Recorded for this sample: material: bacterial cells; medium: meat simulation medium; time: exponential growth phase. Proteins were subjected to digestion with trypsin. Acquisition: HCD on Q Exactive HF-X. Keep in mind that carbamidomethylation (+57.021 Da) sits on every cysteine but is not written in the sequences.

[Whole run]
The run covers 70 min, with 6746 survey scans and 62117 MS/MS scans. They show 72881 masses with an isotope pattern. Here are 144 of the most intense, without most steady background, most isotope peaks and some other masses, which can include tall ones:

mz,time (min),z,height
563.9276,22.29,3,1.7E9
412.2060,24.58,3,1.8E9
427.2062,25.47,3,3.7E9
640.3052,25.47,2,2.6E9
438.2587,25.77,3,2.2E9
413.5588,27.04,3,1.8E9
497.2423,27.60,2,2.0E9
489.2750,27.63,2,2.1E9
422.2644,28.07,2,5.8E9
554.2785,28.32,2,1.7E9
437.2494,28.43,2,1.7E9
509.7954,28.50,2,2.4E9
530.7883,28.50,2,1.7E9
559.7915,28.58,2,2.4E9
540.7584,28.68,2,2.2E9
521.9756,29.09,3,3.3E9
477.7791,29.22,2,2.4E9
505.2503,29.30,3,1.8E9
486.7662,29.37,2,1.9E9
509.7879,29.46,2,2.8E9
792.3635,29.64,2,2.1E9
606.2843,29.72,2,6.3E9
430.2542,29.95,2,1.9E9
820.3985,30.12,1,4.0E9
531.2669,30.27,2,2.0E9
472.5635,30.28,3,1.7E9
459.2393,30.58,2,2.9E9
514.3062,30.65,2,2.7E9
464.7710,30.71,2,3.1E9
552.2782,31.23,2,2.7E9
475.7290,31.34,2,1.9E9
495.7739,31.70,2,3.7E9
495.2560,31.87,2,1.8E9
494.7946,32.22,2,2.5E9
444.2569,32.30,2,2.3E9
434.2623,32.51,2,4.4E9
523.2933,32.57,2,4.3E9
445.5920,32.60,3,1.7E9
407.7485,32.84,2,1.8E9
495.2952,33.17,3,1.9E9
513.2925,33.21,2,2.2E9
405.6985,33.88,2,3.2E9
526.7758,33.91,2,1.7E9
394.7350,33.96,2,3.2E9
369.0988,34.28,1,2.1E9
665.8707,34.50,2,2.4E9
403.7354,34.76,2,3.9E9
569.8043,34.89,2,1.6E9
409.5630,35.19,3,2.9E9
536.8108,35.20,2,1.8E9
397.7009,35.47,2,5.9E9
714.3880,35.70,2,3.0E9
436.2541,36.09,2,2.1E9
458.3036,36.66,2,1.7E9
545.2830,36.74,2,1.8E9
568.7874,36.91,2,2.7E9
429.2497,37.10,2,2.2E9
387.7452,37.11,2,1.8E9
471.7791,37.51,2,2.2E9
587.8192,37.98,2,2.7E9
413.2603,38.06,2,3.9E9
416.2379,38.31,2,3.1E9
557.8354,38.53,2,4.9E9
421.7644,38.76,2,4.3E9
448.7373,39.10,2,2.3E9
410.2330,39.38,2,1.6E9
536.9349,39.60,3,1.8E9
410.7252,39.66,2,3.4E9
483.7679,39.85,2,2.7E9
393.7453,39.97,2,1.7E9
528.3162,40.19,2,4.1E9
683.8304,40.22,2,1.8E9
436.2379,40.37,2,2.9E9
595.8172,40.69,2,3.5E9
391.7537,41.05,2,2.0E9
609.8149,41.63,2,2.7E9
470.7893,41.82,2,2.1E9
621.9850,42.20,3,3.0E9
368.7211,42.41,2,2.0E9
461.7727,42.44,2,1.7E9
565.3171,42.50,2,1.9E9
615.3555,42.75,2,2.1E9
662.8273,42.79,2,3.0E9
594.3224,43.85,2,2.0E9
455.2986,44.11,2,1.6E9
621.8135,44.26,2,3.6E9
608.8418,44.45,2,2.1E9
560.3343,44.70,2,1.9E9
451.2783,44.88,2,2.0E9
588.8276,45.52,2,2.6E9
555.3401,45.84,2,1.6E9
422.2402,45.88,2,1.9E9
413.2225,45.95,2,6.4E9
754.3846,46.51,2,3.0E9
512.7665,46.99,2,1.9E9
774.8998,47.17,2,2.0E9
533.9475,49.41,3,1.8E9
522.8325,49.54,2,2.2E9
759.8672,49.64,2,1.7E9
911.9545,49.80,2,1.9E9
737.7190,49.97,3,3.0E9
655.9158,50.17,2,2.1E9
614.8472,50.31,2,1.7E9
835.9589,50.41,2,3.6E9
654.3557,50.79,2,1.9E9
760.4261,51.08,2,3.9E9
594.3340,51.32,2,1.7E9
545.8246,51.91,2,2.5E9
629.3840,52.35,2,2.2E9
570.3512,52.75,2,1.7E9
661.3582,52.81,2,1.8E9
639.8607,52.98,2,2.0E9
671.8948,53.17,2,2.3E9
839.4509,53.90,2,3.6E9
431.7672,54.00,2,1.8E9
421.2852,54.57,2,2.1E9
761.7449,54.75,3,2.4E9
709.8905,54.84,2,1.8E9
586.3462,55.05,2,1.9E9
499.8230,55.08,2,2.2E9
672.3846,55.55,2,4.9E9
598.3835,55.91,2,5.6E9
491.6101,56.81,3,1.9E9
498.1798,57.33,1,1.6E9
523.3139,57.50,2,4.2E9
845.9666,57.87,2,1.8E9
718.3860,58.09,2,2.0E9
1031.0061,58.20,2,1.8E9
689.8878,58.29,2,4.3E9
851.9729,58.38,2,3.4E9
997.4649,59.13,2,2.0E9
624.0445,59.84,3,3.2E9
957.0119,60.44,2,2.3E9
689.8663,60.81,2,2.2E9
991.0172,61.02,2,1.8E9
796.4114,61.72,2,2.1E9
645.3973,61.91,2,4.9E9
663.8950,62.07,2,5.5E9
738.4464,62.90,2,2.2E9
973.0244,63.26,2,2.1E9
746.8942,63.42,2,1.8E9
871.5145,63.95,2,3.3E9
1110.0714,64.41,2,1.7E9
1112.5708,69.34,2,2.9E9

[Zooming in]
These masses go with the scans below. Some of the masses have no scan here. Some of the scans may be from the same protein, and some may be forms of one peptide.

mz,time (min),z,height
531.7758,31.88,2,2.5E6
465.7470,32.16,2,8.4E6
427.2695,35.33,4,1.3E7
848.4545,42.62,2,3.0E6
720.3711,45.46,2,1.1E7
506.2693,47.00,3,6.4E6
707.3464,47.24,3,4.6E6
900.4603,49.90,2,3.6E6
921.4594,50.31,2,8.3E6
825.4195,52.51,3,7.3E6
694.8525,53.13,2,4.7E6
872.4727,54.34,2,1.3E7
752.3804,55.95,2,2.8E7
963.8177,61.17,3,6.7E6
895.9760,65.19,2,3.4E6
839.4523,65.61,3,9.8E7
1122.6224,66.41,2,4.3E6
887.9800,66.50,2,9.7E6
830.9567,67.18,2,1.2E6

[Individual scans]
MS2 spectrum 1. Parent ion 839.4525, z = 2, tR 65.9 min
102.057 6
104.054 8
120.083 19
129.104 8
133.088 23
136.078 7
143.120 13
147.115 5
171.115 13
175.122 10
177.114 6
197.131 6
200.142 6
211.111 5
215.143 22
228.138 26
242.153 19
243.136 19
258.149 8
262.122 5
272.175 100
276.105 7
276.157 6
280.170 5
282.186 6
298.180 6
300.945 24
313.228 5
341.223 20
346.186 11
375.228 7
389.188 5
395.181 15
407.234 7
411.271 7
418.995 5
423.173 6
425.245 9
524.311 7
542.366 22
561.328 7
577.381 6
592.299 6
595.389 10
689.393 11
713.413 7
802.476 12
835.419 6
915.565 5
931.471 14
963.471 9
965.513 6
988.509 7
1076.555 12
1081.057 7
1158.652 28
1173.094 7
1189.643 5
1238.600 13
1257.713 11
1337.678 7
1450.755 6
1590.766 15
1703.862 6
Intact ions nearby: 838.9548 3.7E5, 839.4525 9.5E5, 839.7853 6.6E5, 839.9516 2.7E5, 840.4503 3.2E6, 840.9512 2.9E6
Fragment matches:
- 104.05: immonium M
- 120.08: immonium F
- 143.12: a(2)
- 171.12: b(2)
- 175.12: y(1)
- 242.15: b(3)
- 313.23: a(4)
- 341.22: b(4)
- 346.19: y(3)
- 835.42: y(7)
- 963.47: y(8)
- 1076.56: y(9)
- 1189.64: y(10)
Candidates:
1) VAAVM(+15.99)ILQNFLDGNR at M+1 | 98%
Another precursor seems to contribute: VQLVGDDLFVTNTEK, charge 2, m/z 839.44; its peaks: y(1) 147.12, b(2) 228.14, y(2) 276.16, y(5) 592.30, y(11) 1238.60, y(12) 1337.68, y(13) 1450.76

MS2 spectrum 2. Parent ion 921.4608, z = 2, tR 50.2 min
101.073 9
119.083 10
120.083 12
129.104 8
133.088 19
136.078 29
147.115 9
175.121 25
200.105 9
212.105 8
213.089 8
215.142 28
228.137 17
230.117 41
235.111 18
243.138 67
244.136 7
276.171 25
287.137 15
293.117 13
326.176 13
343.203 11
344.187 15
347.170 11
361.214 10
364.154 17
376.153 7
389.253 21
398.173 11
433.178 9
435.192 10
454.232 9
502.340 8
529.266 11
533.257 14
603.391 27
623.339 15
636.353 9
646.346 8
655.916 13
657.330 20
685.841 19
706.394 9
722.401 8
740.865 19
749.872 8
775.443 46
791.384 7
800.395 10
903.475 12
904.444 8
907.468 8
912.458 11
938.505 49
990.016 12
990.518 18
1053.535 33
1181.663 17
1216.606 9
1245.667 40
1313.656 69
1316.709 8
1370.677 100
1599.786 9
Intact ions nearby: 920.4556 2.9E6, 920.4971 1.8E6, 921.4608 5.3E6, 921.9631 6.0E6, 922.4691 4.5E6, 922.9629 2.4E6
Fragment matches:
- 101.07: immonium Q
- 136.08: immonium Y
- 175.12: y(1)
- 212.11: internal-TQ-H2O
- 215.14: a(2)
- 230.12: internal-TQ
- 243.14: b(2)
- 276.17: y(2)
- 287.14: internal-TQG
- 326.18: b(3)-H2O
- 344.19: b(3)
- 376.15: internal-PYD
- 389.25: y(3)
- 433.18: internal-GPYD
- 454.23: b(4)-H2O
- 502.34: y(4)
- 529.27: b(5)
- 603.39: y(5)
- 657.33: y(11)(2+)
- 685.84: y(12)(2+)
- 740.87: y(13)-H2O(2+)
- 749.87: y(13)(2+)
- 775.44: y(7)
- 791.38: y(14)-H2O(2+)
- 800.40: y(14)(2+)
- 912.46: prec-H2O(2+)
- 938.51: y(8)
- 1053.54: y(9)
- 1216.61: y(10)
- 1313.66: y(11)
- 1370.68: y(12)
- 1599.79: y(14)
Candidates:
1) IETQGPYDYGDTLLTR | 99%
Another precursor seems to contribute: YAYEAPQLALM(+15.99)DSNLK, charge 2, m/z 921.96; its peaks: y(1) 147.12, b(2) 235.11, b(3) 398.17, y(8) 907.47, y(11) 1245.67, y(12) 1316.71

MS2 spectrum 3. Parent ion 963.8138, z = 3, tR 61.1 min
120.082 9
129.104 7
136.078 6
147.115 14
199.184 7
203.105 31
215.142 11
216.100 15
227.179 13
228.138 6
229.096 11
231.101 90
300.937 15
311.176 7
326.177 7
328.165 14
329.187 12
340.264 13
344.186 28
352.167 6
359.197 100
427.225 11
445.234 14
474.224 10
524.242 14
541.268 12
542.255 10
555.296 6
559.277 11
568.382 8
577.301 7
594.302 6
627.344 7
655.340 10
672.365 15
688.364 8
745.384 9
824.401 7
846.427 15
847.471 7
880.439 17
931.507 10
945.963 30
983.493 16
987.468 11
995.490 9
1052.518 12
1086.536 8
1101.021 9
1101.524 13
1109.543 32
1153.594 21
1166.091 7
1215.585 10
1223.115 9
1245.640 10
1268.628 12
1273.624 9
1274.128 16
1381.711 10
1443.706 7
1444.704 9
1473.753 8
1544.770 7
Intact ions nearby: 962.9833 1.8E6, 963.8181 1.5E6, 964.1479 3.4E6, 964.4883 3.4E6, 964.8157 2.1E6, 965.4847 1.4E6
Fragment matches:
- 129.10: y(1)-H2O
- 136.08: immonium Y
- 147.12: y(1)
- 203.11: a(2)
- 215.14: internal-LT
- 216.10: internal-TN
- 228.14: internal-NI
- 229.10: internal-NN
- 231.10: b(2)
- 311.18: internal-LTN-H2O
- 326.18: b(3)-H2O
- 328.17: internal-NNV
- 329.19: internal-LTN
- 344.19: b(3)
- 359.20: y(3)
- 427.23: b(4)-H2O
- 445.23: b(4)
- 474.22: y(4)
- 541.27: b(5)-H2O
- 542.26: b(5)-NH3
- 559.28: b(5)
- 577.30: y(11)(2+)
- 655.34: b(6)-NH3
- 672.37: b(6)
- 688.36: y(6)
- 745.38: y(7)
- 846.43: y(8)
- 880.44: y(16)(2+)
- 945.96: y(17)(2+)
- 983.49: y(9)
- 995.49: y(18)(2+)
- 1052.52: y(19)(2+)
- 1101.02: y(20)-NH3(2+)
- 1101.52: b(20)(2+)
- 1109.54: y(20)(2+)
- 1153.59: y(11)
- 1166.09: y(21)(2+)
- 1223.12: y(22)(2+)
- 1268.63: y(12)
- 1273.62: y(23)(2+)
- 1274.13: y(23)(2+) M+1
- 1381.71: y(13)
- 1544.77: y(14)
Candidates:
1) TELTNINNVMSQYLDGLHTGTLDPDK | 99%

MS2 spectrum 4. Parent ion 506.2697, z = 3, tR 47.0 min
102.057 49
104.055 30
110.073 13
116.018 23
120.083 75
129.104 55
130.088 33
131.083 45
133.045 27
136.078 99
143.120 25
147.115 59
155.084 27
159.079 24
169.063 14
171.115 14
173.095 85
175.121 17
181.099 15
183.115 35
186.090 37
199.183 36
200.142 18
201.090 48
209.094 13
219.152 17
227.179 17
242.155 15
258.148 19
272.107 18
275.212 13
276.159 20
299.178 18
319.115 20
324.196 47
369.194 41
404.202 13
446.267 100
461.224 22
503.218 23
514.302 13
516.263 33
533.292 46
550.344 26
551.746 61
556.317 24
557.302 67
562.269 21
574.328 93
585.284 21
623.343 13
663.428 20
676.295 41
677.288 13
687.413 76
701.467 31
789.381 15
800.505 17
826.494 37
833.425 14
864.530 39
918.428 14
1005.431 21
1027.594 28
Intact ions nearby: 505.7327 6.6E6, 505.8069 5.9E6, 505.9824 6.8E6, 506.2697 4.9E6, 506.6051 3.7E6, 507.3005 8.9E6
Fragment matches:
- 102.06: immonium E
- 104.06: immonium M
- 129.10: y(1)-H2O
- 130.09: y(1)-NH3
- 136.08: immonium Y
- 147.12: y(1)
- 173.10: a(2)
- 201.09: b(2)
- 275.21: y(2)
- 514.30: y(8)(2+)
- 623.34: y(10)(2+)
- 701.47: y(6)
- 864.53: y(7)
- 1027.59: y(8)
Candidates:
1) AEASMYYAELLKK | 99%

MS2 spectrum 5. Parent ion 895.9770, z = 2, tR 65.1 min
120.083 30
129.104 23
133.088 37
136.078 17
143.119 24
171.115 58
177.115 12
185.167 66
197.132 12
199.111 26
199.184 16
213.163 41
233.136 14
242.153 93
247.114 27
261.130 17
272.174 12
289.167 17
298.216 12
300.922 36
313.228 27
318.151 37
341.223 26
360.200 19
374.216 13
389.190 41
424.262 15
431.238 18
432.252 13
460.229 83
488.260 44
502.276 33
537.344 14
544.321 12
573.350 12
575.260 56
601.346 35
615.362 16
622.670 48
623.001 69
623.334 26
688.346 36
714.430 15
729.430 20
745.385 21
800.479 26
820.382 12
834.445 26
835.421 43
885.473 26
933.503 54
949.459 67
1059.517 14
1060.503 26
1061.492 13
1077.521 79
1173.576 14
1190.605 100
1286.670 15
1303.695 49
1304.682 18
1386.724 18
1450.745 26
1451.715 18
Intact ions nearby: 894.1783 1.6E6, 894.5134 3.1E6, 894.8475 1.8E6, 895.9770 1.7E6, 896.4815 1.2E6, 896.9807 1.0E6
Fragment matches:
- 120.08: immonium F
- 143.12: a(2)
- 171.12: b(2)
- 233.14: internal-M(+15.99)I-CO
- 242.15: b(3)
- 247.11: internal-VM(+15.99)
- 261.13: internal-M(+15.99)I
- 289.17: y(2)
- 313.23: a(4)
- 318.15: internal-AVM(+15.99)
- 341.22: b(4)
- 360.20: internal-VM(+15.99)I
- 374.22: internal-M(+15.99)IL
- 389.19: internal-AAVM(+15.99)
- 424.26: b(5)-CH4SO
- 431.24: internal-AVM(+15.99)I
- 460.23: y(4)
- 488.26: b(5)
- 502.28: internal-M(+15.99)ILQ
- 537.34: b(6)-CH4SO
- 573.35: a(6)
- 575.26: y(5)
- 601.35: b(6)
- 688.35: y(6)
- 714.43: b(7)
- 835.42: y(7)
- 949.46: y(8)
- 1059.52: y(9)-H2O
- 1060.50: y(9)-NH3
- 1077.52: y(9)
- 1173.58: y(10)-NH3
- 1190.61: y(10)
- 1286.67: y(11)-NH3
- 1303.70: y(11)
- 1386.72: y(12)-CH4SO
- 1450.75: y(12)
Candidates:
1) VAAVM(+15.99)ILQNFLDGNRN | 99%

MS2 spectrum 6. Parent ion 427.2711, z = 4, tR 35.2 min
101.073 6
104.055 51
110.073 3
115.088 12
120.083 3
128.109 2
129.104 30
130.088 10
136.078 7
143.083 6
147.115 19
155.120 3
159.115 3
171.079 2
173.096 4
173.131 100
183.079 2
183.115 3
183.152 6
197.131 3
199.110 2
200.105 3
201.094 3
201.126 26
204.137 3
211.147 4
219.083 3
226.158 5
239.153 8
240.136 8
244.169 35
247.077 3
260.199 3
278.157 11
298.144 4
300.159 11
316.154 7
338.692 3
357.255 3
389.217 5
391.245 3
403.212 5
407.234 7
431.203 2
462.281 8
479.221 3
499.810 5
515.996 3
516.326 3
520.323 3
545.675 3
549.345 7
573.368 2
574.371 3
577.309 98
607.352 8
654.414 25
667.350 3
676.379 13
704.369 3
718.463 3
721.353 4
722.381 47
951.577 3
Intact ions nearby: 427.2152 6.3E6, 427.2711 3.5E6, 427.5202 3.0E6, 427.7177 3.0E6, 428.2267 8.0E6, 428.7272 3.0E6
Fragment matches:
- 101.07: immonium Q
- 115.09: a(2)
- 129.10: y(1)-H2O
- 130.09: y(1)-NH3
- 143.08: b(2)
- 147.12: y(1)
- 240.14: b(5)-NH3(2+)
- 260.20: y(2)
- 357.26: y(3)
- 499.81: y(9)(2+)
- 545.68: y(15)(3+)
- 549.35: y(10)(2+)
- 654.41: y(12)(2+)
- 718.46: y(13)(2+)
- 951.58: b(9)
Candidates:
1) AAQKPIVSRPITSPIK | 99%

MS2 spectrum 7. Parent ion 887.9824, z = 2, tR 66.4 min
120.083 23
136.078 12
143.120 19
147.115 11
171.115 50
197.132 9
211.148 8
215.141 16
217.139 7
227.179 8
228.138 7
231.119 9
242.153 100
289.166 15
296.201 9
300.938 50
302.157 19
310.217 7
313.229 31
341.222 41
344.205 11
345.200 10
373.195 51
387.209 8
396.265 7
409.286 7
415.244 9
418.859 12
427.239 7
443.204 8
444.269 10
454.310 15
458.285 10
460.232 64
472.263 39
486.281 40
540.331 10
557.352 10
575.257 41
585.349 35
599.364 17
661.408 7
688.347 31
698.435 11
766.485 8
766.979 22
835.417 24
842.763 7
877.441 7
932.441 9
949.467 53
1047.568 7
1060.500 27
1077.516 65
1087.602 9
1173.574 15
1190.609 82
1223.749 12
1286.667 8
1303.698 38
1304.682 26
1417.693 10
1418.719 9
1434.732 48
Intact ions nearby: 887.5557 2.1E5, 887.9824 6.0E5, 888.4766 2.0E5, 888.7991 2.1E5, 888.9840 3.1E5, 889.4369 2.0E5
Relative to scan 5, the neutral mass is about 15.99 Da lighter. Recurring here: that scan's y(4), y(5), y(6), y(7), y(8), y(9), y(10) and y(11). Moved by the same mass: scan 5's b(5) to 472.26, b(6) to 585.35, b(7) to 698.44, y(12) to 1434.73.
Fragment matches:
- 120.08: immonium F
- 143.12: a(2)
- 171.12: b(2)
- 227.18: internal-IL
- 231.12: internal-VM
- 242.15: b(3)
- 289.17: y(2)
- 302.16: internal-AVM
- 313.23: a(4)
- 341.22: b(4)
- 344.21: internal-VMI
- 373.20: internal-AAVM
- 415.24: internal-AVMI
- 443.20: y(4)-NH3
- 444.27: a(5)
- 460.23: y(4)
- 472.26: b(5)
- 486.28: internal-MILQ
- 557.35: a(6)
- 575.26: y(5)
- 585.35: b(6)
- 688.35: y(6)
- 698.44: b(7)
- 835.42: y(7)
- 932.44: y(8)-NH3
- 949.47: y(8)
- 1060.50: y(9)-NH3
- 1077.52: y(9)
- 1087.60: b(10)
- 1173.57: y(10)-NH3
- 1190.61: y(10)
- 1286.67: y(11)-NH3
- 1303.70: y(11)
- 1417.69: y(12)-NH3
- 1434.73: y(12)
Candidates:
1) VAAVMILQNFLDGNRN | 99%

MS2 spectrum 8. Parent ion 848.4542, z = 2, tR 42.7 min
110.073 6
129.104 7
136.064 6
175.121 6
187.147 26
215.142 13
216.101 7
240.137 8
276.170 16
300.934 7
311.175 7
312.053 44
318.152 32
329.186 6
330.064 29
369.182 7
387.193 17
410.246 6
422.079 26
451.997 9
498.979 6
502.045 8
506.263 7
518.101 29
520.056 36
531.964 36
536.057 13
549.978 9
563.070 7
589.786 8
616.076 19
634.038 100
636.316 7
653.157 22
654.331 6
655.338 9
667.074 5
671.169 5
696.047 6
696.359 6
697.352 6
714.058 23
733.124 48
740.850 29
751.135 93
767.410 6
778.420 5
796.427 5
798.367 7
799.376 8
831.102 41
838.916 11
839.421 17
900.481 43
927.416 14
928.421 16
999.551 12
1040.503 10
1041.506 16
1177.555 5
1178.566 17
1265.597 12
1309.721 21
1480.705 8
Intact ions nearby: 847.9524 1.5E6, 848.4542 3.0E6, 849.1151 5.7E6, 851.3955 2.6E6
Fragment matches:
- 175.12: y(1)
- 240.14: b(2)-H2O
- 369.18: b(3)-H2O
- 387.19: b(3)
- 778.42: b(7)-H2O
- 796.43: b(7)
- 900.48: y(9)
- 999.55: y(10)
- 1309.72: y(13)
Candidates:
1) EKEPNVVPVAAGSGWR | 90%

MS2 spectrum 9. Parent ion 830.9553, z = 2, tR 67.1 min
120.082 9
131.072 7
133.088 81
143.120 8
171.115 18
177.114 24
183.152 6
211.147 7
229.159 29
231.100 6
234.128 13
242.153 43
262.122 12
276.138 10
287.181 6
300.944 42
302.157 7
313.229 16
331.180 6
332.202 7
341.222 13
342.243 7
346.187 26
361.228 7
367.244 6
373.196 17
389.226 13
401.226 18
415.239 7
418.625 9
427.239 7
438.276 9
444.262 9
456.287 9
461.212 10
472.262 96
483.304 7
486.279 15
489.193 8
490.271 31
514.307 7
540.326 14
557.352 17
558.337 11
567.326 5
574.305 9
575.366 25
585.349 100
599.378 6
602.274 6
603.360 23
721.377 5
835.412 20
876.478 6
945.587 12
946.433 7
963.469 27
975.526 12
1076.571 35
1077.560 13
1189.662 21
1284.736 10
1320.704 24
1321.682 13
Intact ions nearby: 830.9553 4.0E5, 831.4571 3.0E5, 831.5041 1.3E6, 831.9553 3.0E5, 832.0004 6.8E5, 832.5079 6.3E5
Compared with scan 7, the neutral mass is about 114.05 Da lighter. Shared peaks include scan 7's b(2), b(3), b(4), b(5) and b(6). Moved by the same mass: scan 7's y(4) to 346.19 (y(3) here), y(5) to 461.21 (y(4) here), y(6) to 574.31 (y(5) here), y(7) to 721.38 (y(6) here), y(8) to 835.41 (y(7) here).
Fragment matches:
- 120.08: immonium F
- 143.12: a(2)
- 171.12: b(2)
- 242.15: b(3)
- 302.16: internal-AVM
- 313.23: a(4)
- 341.22: b(4)
- 346.19: y(3)
- 373.20: internal-AAVM
- 415.24: internal-AVMI
- 461.21: y(4)
- 472.26: b(5)
- 486.28: internal-MILQ
- 557.35: a(6)
- 567.33: b(6)-H2O
- 574.31: y(5)
- 585.35: b(6)
- 721.38: y(6)
- 835.41: y(7)
- 946.43: y(8)-NH3
- 963.47: y(8)
- 1076.57: y(9)
- 1189.66: y(10)
- 1320.70: y(11)
Candidates:
1) VAAVMILQNFLDGNR | 99%

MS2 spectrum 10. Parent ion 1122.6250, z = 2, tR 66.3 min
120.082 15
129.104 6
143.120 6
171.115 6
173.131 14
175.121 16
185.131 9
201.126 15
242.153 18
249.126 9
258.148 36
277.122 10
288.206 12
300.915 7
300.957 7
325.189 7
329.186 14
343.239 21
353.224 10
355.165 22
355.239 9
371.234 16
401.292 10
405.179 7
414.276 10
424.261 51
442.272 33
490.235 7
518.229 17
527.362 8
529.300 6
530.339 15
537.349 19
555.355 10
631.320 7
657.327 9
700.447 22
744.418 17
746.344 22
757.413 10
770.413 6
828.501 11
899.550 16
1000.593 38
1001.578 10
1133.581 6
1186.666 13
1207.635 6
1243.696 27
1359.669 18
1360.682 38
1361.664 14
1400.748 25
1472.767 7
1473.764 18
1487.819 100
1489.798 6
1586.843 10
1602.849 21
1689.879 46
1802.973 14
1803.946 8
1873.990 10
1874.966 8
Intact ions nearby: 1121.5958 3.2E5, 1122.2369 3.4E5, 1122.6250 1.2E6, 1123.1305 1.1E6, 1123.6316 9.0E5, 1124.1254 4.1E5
Fragment matches:
- 120.08: immonium F
- 143.12: internal-GI-CO
- 171.12: internal-GI
- 173.13: a(2)
- 175.12: y(1)
- 185.13: internal-IA
- 201.13: b(2)
- 242.15: internal-GIA
- 258.15: b(3)
- 288.21: y(2)
- 343.24: a(4)
- 353.22: b(4)-H2O
- 355.24: internal-GIAI
- 371.23: b(4)
- 401.29: y(3)
- 414.28: a(5)
- 424.26: b(5)-H2O
- 442.27: b(5)
- 527.36: a(6)
- 530.34: y(4)
- 537.35: b(6)-H2O
- 555.36: b(6)
- 700.45: y(6)
- 744.42: y(13)(2+)
- 757.41: b(8)
- 828.50: y(7)
- 899.55: y(8)
- 1000.59: y(9)
- 1186.67: y(10)
- 1243.70: y(11)
- 1487.82: y(13)
- 1602.85: y(14)
- 1689.88: y(15)
- 1802.97: y(16)
- 1873.99: y(17)
Candidates:
1) TVGIAISDPFGWTAQGIEIIR | 99%

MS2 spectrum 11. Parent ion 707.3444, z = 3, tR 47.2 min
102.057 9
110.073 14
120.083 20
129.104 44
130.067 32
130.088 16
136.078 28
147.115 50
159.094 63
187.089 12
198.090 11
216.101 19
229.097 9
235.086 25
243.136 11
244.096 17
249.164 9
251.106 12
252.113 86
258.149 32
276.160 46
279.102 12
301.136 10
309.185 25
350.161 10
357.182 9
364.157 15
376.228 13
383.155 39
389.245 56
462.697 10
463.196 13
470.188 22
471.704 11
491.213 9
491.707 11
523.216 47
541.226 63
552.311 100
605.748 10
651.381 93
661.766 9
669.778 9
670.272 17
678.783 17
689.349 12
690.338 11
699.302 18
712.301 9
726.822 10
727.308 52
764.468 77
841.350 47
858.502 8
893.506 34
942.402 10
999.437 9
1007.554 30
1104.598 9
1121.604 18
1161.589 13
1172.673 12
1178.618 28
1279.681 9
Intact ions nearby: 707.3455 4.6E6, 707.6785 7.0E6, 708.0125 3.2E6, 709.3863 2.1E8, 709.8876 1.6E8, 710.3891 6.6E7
Fragment matches:
- 102.06: immonium E
- 110.07: immonium H
- 129.10: y(1)-H2O
- 130.09: y(1)-NH3
- 136.08: immonium Y
- 147.12: y(1)
- 159.09: immonium W
- 198.09: internal-NT-H2O
- 216.10: internal-NT
- 229.10: internal-NN
- 235.09: b(2)-NH3
- 243.14: internal-EI
- 244.10: internal-NE
- 252.11: b(2)
- 258.15: y(2)-H2O
- 276.16: y(2)
- 301.14: internal-WN
- 357.18: internal-NEI
- 364.16: b(6)(2+)
- 376.23: internal-IVY
- 383.16: b(3)
- 389.25: y(3)
- 462.70: b(8)-H2O(2+)
- 463.20: b(8)-NH3(2+)
- 470.19: b(4)
- 471.70: b(8)(2+)
- 491.21: b(9)-H2O(2+)
- 491.71: b(9)-NH3(2+)
- 523.22: b(5)-H2O
- 541.23: b(5)
- 552.31: y(4)
- 605.75: b(11)-NH3(2+)
- 651.38: y(5)
- 669.78: b(12)-H2O(2+)
- 670.27: b(12)-NH3(2+)
- 678.78: b(12)(2+)
- 727.31: b(6)
- 764.47: y(6)
- 841.35: b(7)
- 893.51: y(7)
- 942.40: b(8)
- 1007.55: y(8)
- 1121.60: y(9)
- 1161.59: y(10)-NH3
- 1178.62: y(10)
- 1279.68: y(11)
Candidates:
1) NHMSAWNTGNNEIVYLEK | 99%

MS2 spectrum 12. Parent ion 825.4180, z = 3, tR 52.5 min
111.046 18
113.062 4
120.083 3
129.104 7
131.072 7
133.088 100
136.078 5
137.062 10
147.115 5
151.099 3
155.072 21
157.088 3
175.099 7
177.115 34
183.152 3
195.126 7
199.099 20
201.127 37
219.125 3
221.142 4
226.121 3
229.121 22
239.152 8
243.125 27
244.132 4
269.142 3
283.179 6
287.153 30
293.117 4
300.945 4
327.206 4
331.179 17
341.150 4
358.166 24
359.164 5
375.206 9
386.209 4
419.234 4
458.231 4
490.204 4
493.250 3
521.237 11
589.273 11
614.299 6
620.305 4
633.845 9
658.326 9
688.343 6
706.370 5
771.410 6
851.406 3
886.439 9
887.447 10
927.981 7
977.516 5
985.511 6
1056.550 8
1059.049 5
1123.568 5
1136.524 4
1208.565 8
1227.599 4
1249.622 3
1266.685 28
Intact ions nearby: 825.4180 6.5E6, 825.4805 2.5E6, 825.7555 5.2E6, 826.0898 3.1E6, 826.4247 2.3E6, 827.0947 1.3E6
Fragment matches:
- 129.10: y(1)-H2O
- 136.08: immonium Y
- 147.12: y(1)
- 201.13: a(2)
- 229.12: b(2)
- 358.17: b(3)
- 359.16: internal-DDK
- 386.21: y(7)(2+)
- 458.23: internal-DDKV
- 490.20: internal-MDDK
- 521.24: b(4)
- 620.31: b(5)
- 633.85: y(12)(2+)
- 658.33: y(6)
- 706.37: y(19)(3+)
- 771.41: y(7)
- 886.44: y(8)
- 887.45: y(8) M+1
- 927.98: y(17)(2+)
- 977.52: y(18)(2+)
- 985.51: y(9)
- 1056.55: y(10)
- 1059.05: y(19)(2+)
- 1123.57: y(20)(2+)
- 1208.57: b(10)
- 1266.69: y(12)
Candidates:
1) DIEYVMDDKVPLAVDIHGDTTK | 99%

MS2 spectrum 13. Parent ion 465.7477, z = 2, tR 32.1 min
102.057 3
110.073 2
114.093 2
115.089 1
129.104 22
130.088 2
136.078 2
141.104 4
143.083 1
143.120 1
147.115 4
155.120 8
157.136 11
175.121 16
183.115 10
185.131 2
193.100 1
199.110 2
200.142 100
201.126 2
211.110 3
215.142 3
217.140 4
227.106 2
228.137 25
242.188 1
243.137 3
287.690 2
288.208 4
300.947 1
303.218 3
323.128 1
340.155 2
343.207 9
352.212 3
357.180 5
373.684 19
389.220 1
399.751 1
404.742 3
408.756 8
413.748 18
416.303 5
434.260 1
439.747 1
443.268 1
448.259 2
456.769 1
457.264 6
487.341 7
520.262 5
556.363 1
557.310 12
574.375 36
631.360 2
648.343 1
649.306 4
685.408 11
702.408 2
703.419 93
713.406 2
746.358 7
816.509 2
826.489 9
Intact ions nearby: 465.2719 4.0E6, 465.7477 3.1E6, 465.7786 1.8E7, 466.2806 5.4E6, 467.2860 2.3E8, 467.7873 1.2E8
Fragment matches:
- 102.06: immonium E
- 129.10: y(1)-H2O
- 130.09: y(1)-NH3
- 147.12: y(1)
- 157.14: a(2)
- 185.13: b(2)
- 373.68: y(6)(2+)
- 389.22: y(3)
- 520.26: y(4)
- 649.31: y(5)
- 746.36: y(6)
Candidates:
1) ALPEMNQK | 85%

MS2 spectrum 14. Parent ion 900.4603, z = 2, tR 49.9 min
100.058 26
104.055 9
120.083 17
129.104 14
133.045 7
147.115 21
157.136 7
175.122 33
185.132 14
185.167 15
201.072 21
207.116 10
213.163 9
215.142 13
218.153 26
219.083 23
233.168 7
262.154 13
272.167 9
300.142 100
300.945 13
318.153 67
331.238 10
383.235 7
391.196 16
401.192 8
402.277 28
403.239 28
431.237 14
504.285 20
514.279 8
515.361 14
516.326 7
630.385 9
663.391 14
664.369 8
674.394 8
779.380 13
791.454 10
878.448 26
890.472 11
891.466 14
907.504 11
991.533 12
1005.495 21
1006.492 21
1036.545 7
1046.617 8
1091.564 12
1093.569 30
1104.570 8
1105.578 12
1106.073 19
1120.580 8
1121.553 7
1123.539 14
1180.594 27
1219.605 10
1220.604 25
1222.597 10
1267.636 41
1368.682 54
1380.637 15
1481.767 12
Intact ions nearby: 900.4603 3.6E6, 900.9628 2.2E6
Fragment matches:
- 104.06: immonium M
- 129.10: y(1)-H2O
- 147.12: y(1)
- 157.14: internal-IA-CO
- 185.13: internal-IA
- 185.17: internal-VI-CO
- 201.07: b(2)-H2O
- 213.16: internal-VI
- 215.14: internal-IT
- 218.15: y(2)
- 219.08: b(2)
- 300.14: b(3)-H2O
- 318.15: b(3)
- 331.24: y(3)
- 402.28: y(4)
- 431.24: b(4)
- 514.28: b(5)-H2O
- 515.36: y(5)
- 630.39: y(6)
- 890.47: y(8)-NH3
- 907.50: y(8)
- 1036.55: y(9)
- 1093.57: y(10)
- 1180.59: y(11)
- 1267.64: y(12)
- 1368.68: y(13)
- 1481.77: y(14)
Candidates:
1) MSVITSSGENYDIALAK at M+1 | 99%

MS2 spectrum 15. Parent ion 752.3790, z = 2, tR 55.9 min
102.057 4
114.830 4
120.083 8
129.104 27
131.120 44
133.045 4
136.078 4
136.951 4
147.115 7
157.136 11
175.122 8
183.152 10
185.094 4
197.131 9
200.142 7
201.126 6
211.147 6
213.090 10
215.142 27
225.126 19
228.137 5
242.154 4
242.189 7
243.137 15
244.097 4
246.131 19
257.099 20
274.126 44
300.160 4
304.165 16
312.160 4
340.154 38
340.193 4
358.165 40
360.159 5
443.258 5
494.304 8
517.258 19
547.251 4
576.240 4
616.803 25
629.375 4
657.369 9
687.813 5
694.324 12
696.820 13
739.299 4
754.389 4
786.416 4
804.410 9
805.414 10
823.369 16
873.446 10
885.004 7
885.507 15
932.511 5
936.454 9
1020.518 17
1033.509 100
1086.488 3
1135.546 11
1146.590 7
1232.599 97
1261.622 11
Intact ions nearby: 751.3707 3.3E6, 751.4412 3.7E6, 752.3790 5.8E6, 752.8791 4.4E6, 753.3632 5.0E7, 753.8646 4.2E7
Fragment matches:
- 102.06: a(1)
- 120.08: immonium F
- 175.12: y(1)
- 215.14: a(2)
- 225.13: b(2)-H2O
- 243.14: b(2)
- 304.17: y(2)
- 340.15: b(3)-H2O
- 340.19: internal-PIE
- 358.17: b(3)
- 517.26: y(8)(2+)
- 547.25: y(4)
- 694.32: y(5)
- 823.37: y(6)
- 936.45: y(7)
- 1033.51: y(8)
- 1146.59: y(9)
- 1261.62: y(10)
Candidates:
1) ELDLPIEFQDER | 99%
Another precursor seems to contribute: ICPDFSEYSFLK, charge 2, m/z 753.36; its peaks: y(1) 147.12, b(2) 274.13, y(4) 494.30, y(5) 657.37, y(6) 786.42, y(7) 873.45, y(8) 1020.52, y(9) 1135.55, y(10) 1232.60

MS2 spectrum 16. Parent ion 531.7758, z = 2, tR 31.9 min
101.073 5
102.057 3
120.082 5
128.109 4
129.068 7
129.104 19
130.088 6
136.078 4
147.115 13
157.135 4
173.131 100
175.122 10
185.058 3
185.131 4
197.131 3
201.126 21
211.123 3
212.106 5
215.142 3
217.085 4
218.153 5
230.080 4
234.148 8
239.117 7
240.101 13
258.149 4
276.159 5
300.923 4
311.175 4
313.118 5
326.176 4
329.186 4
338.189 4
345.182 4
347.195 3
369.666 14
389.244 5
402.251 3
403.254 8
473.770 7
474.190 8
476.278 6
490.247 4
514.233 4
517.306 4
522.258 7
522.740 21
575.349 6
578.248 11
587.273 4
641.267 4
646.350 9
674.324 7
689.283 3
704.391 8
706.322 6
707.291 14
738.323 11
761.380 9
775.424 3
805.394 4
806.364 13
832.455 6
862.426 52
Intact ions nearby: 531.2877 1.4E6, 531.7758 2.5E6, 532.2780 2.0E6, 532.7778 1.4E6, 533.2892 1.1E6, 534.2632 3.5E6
Fragment matches:
- 101.07: immonium Q
- 102.06: immonium E
- 129.10: y(1)-H2O
- 130.09: y(1)-NH3
- 147.12: y(1)
- 173.13: a(2)
- 197.13: internal-IT-H2O
- 201.13: b(2)
- 215.14: internal-IT
- 217.09: internal-TD
- 258.15: y(2)-H2O
- 276.16: y(2)
- 389.24: y(3)
- 474.19: internal-TDEQ
- 517.31: y(4)
- 646.35: y(5)
- 761.38: y(6)
- 862.43: y(7)
Candidates:
1) SITDEQIEK | 99%

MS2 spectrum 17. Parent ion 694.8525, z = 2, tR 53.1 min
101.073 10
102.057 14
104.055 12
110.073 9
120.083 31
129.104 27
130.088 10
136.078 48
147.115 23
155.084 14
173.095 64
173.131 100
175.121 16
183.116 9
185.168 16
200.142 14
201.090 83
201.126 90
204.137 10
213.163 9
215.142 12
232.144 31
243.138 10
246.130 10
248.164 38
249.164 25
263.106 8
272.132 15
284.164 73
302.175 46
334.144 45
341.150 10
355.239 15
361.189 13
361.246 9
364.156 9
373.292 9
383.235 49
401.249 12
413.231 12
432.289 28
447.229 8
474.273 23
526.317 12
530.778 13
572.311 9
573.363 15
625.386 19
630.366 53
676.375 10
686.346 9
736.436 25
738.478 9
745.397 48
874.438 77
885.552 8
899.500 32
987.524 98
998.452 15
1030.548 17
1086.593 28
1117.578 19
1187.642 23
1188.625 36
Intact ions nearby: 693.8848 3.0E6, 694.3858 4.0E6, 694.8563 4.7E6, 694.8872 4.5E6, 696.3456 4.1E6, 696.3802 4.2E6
Against scan 4, this peptide measures about 128.10 Da lighter. The peaks in common include that scan's b(2) and y(1). Shifted by that mass: that scan's y(6) to 573.36 (y(5) here), y(7) to 736.44 (y(6) here), y(8) to 899.50 (y(7) here).
Fragment matches:
- 102.06: immonium E
- 104.06: immonium M
- 129.10: y(1)-H2O
- 130.09: y(1)-NH3
- 136.08: immonium Y
- 147.12: y(1)
- 173.10: a(2)
- 201.09: b(2)
- 272.13: b(3)
- 341.15: b(4)-H2O
- 364.16: internal-YAE
- 373.29: y(3)
- 573.36: y(5)
- 686.35: prec-NH3(2+)
- 736.44: y(6)
- 899.50: y(7)
- 1030.55: y(8)
- 1117.58: y(9)
- 1188.63: y(10)
Candidates:
1) AEASMYYAELLK | 99%
Another precursor seems to contribute: SLTVLEDGVLEGR, charge 2, m/z 694.39; its peaks: y(1) 175.12, b(2) 201.13, y(2) 232.14, b(3) 302.18, y(3) 361.19, b(4) 401.25, y(4) 474.27, y(6) 630.37, y(7) 745.40, y(8) 874.44, y(9) 987.52, y(10) 1086.59, y(11) 1187.64

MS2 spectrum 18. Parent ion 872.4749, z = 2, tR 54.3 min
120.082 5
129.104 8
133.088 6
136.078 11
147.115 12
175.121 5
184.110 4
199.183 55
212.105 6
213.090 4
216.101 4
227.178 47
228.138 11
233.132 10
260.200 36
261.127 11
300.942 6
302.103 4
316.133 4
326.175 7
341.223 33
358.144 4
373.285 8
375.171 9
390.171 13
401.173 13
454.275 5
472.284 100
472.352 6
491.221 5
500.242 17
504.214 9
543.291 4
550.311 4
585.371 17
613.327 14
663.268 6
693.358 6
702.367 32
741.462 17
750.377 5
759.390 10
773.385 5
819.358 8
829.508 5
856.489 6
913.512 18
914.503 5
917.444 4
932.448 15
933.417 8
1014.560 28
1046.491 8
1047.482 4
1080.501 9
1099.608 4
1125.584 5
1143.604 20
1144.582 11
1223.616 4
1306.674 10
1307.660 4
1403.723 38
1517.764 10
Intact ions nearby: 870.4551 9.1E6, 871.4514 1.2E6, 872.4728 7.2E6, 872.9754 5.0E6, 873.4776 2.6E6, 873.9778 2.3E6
Fragment matches:
- 129.10: y(1)-H2O
- 136.08: immonium Y
- 147.12: y(1)
- 184.11: internal-NP-CO
- 199.18: a(2)
- 212.11: internal-NP
- 213.09: internal-PD
- 227.18: b(2)
- 228.14: internal-IN
- 233.13: internal-PY-CO
- 260.20: y(2)
- 261.13: internal-PY
- 326.18: internal-IPD
- 341.22: b(3)
- 375.17: internal-NPY
- 390.17: internal-PYE
- 454.28: y(4)-H2O
- 472.28: y(4)
- 491.22: internal-PYET
- 504.21: internal-NPYE
- 585.37: y(5)
- 663.27: internal-PYETGD
- 693.36: y(13)-H2O(2+)
- 702.37: y(13)(2+)
- 741.46: y(7)
- 750.38: y(14)-H2O(2+)
- 759.39: y(14)(2+)
- 856.49: y(8)
- 913.51: y(9)
- 1014.56: y(10)
- 1125.58: y(11)-H2O
- 1143.60: y(11)
- 1306.67: y(12)
- 1403.72: y(13)
- 1517.76: y(14)
Candidates:
1) IINPYETGDGVIPDLK | 99%

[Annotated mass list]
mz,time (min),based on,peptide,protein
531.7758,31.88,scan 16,SITDEQIEK,ABC transporter substrate-binding protein (A0AAW8REM8)
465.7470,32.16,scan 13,ALPEMNQK,ABC transporter substrate-binding protein (A0AAW8REM8)
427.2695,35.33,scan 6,AAQKPIVSRPITSPIK,ABC transporter substrate-binding protein (A0AAW8REM8)
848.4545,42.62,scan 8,EKEPNVVPVAAGSGWR,ABC transporter substrate-binding protein (A0AAW8REM8)
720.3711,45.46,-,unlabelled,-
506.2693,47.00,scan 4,AEASMYYAELLKK,Putative pre-16S rRNA nuclease (A0A2R8A1L7)
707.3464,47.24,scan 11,NHMSAWNTGNNEIVYLEK,ABC transporter substrate-binding protein (A0AAW8REM8)
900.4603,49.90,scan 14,MSVITSSGENYDIALAK at M+1,ABC transporter substrate-binding protein (A0AAW8REM8)
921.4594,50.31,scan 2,IETQGPYDYGDTLLTR,ABC transporter substrate-binding protein (A0AAW8REM8)
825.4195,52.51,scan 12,DIEYVMDDKVPLAVDIHGDTTK,ABC transporter substrate-binding protein (A0AAW8REM8)
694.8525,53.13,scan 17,AEASMYYAELLK,Putative pre-16S rRNA nuclease (A0A2R8A1L7)
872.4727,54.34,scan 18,IINPYETGDGVIPDLK,ABC transporter substrate-binding protein (A0AAW8REM8)
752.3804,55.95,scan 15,ELDLPIEFQDER,Putative pre-16S rRNA nuclease (A0A2R8A1L7)
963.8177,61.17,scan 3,TELTNINNVMSQYLDGLHTGTLDPDK,ABC transporter substrate-binding protein (A0AAW8REM8)
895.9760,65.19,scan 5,VAAVM(+15.99)ILQNFLDGNRN,Putative pre-16S rRNA nuclease (A0A2R8A1L7)
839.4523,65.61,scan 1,VAAVM(+15.99)ILQNFLDGNR at M+1,Putative pre-16S rRNA nuclease (A0A2R8A1L7)
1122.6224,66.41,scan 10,TVGIAISDPFGWTAQGIEIIR,Putative pre-16S rRNA nuclease (A0A2R8A1L7)
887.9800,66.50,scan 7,VAAVMILQNFLDGNRN,Putative pre-16S rRNA nuclease (A0A2R8A1L7)
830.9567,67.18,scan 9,VAAVMILQNFLDGNR,Putative pre-16S rRNA nuclease (A0A2R8A1L7)

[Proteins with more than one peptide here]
- Scans 1, 4, 5, 7, 9, 10, 15 and 17: 6 peptides of Putative pre-16S rRNA nuclease (CKN69_11370, A0A2R8A1L7). These scans cover residues 12-32, 73-97 and 125-140 of its 140 residues.
- Scans 2, 3, 6, 8, 11, 12, 13, 14, 16 and 18: 10 peptides of ABC transporter substrate-binding protein (MX635_13330, A0AAW8REM8). These scans cover residues 89-105, 195-210, 214-251, 284-315, 381-407 and 432-465 of its 490 residues.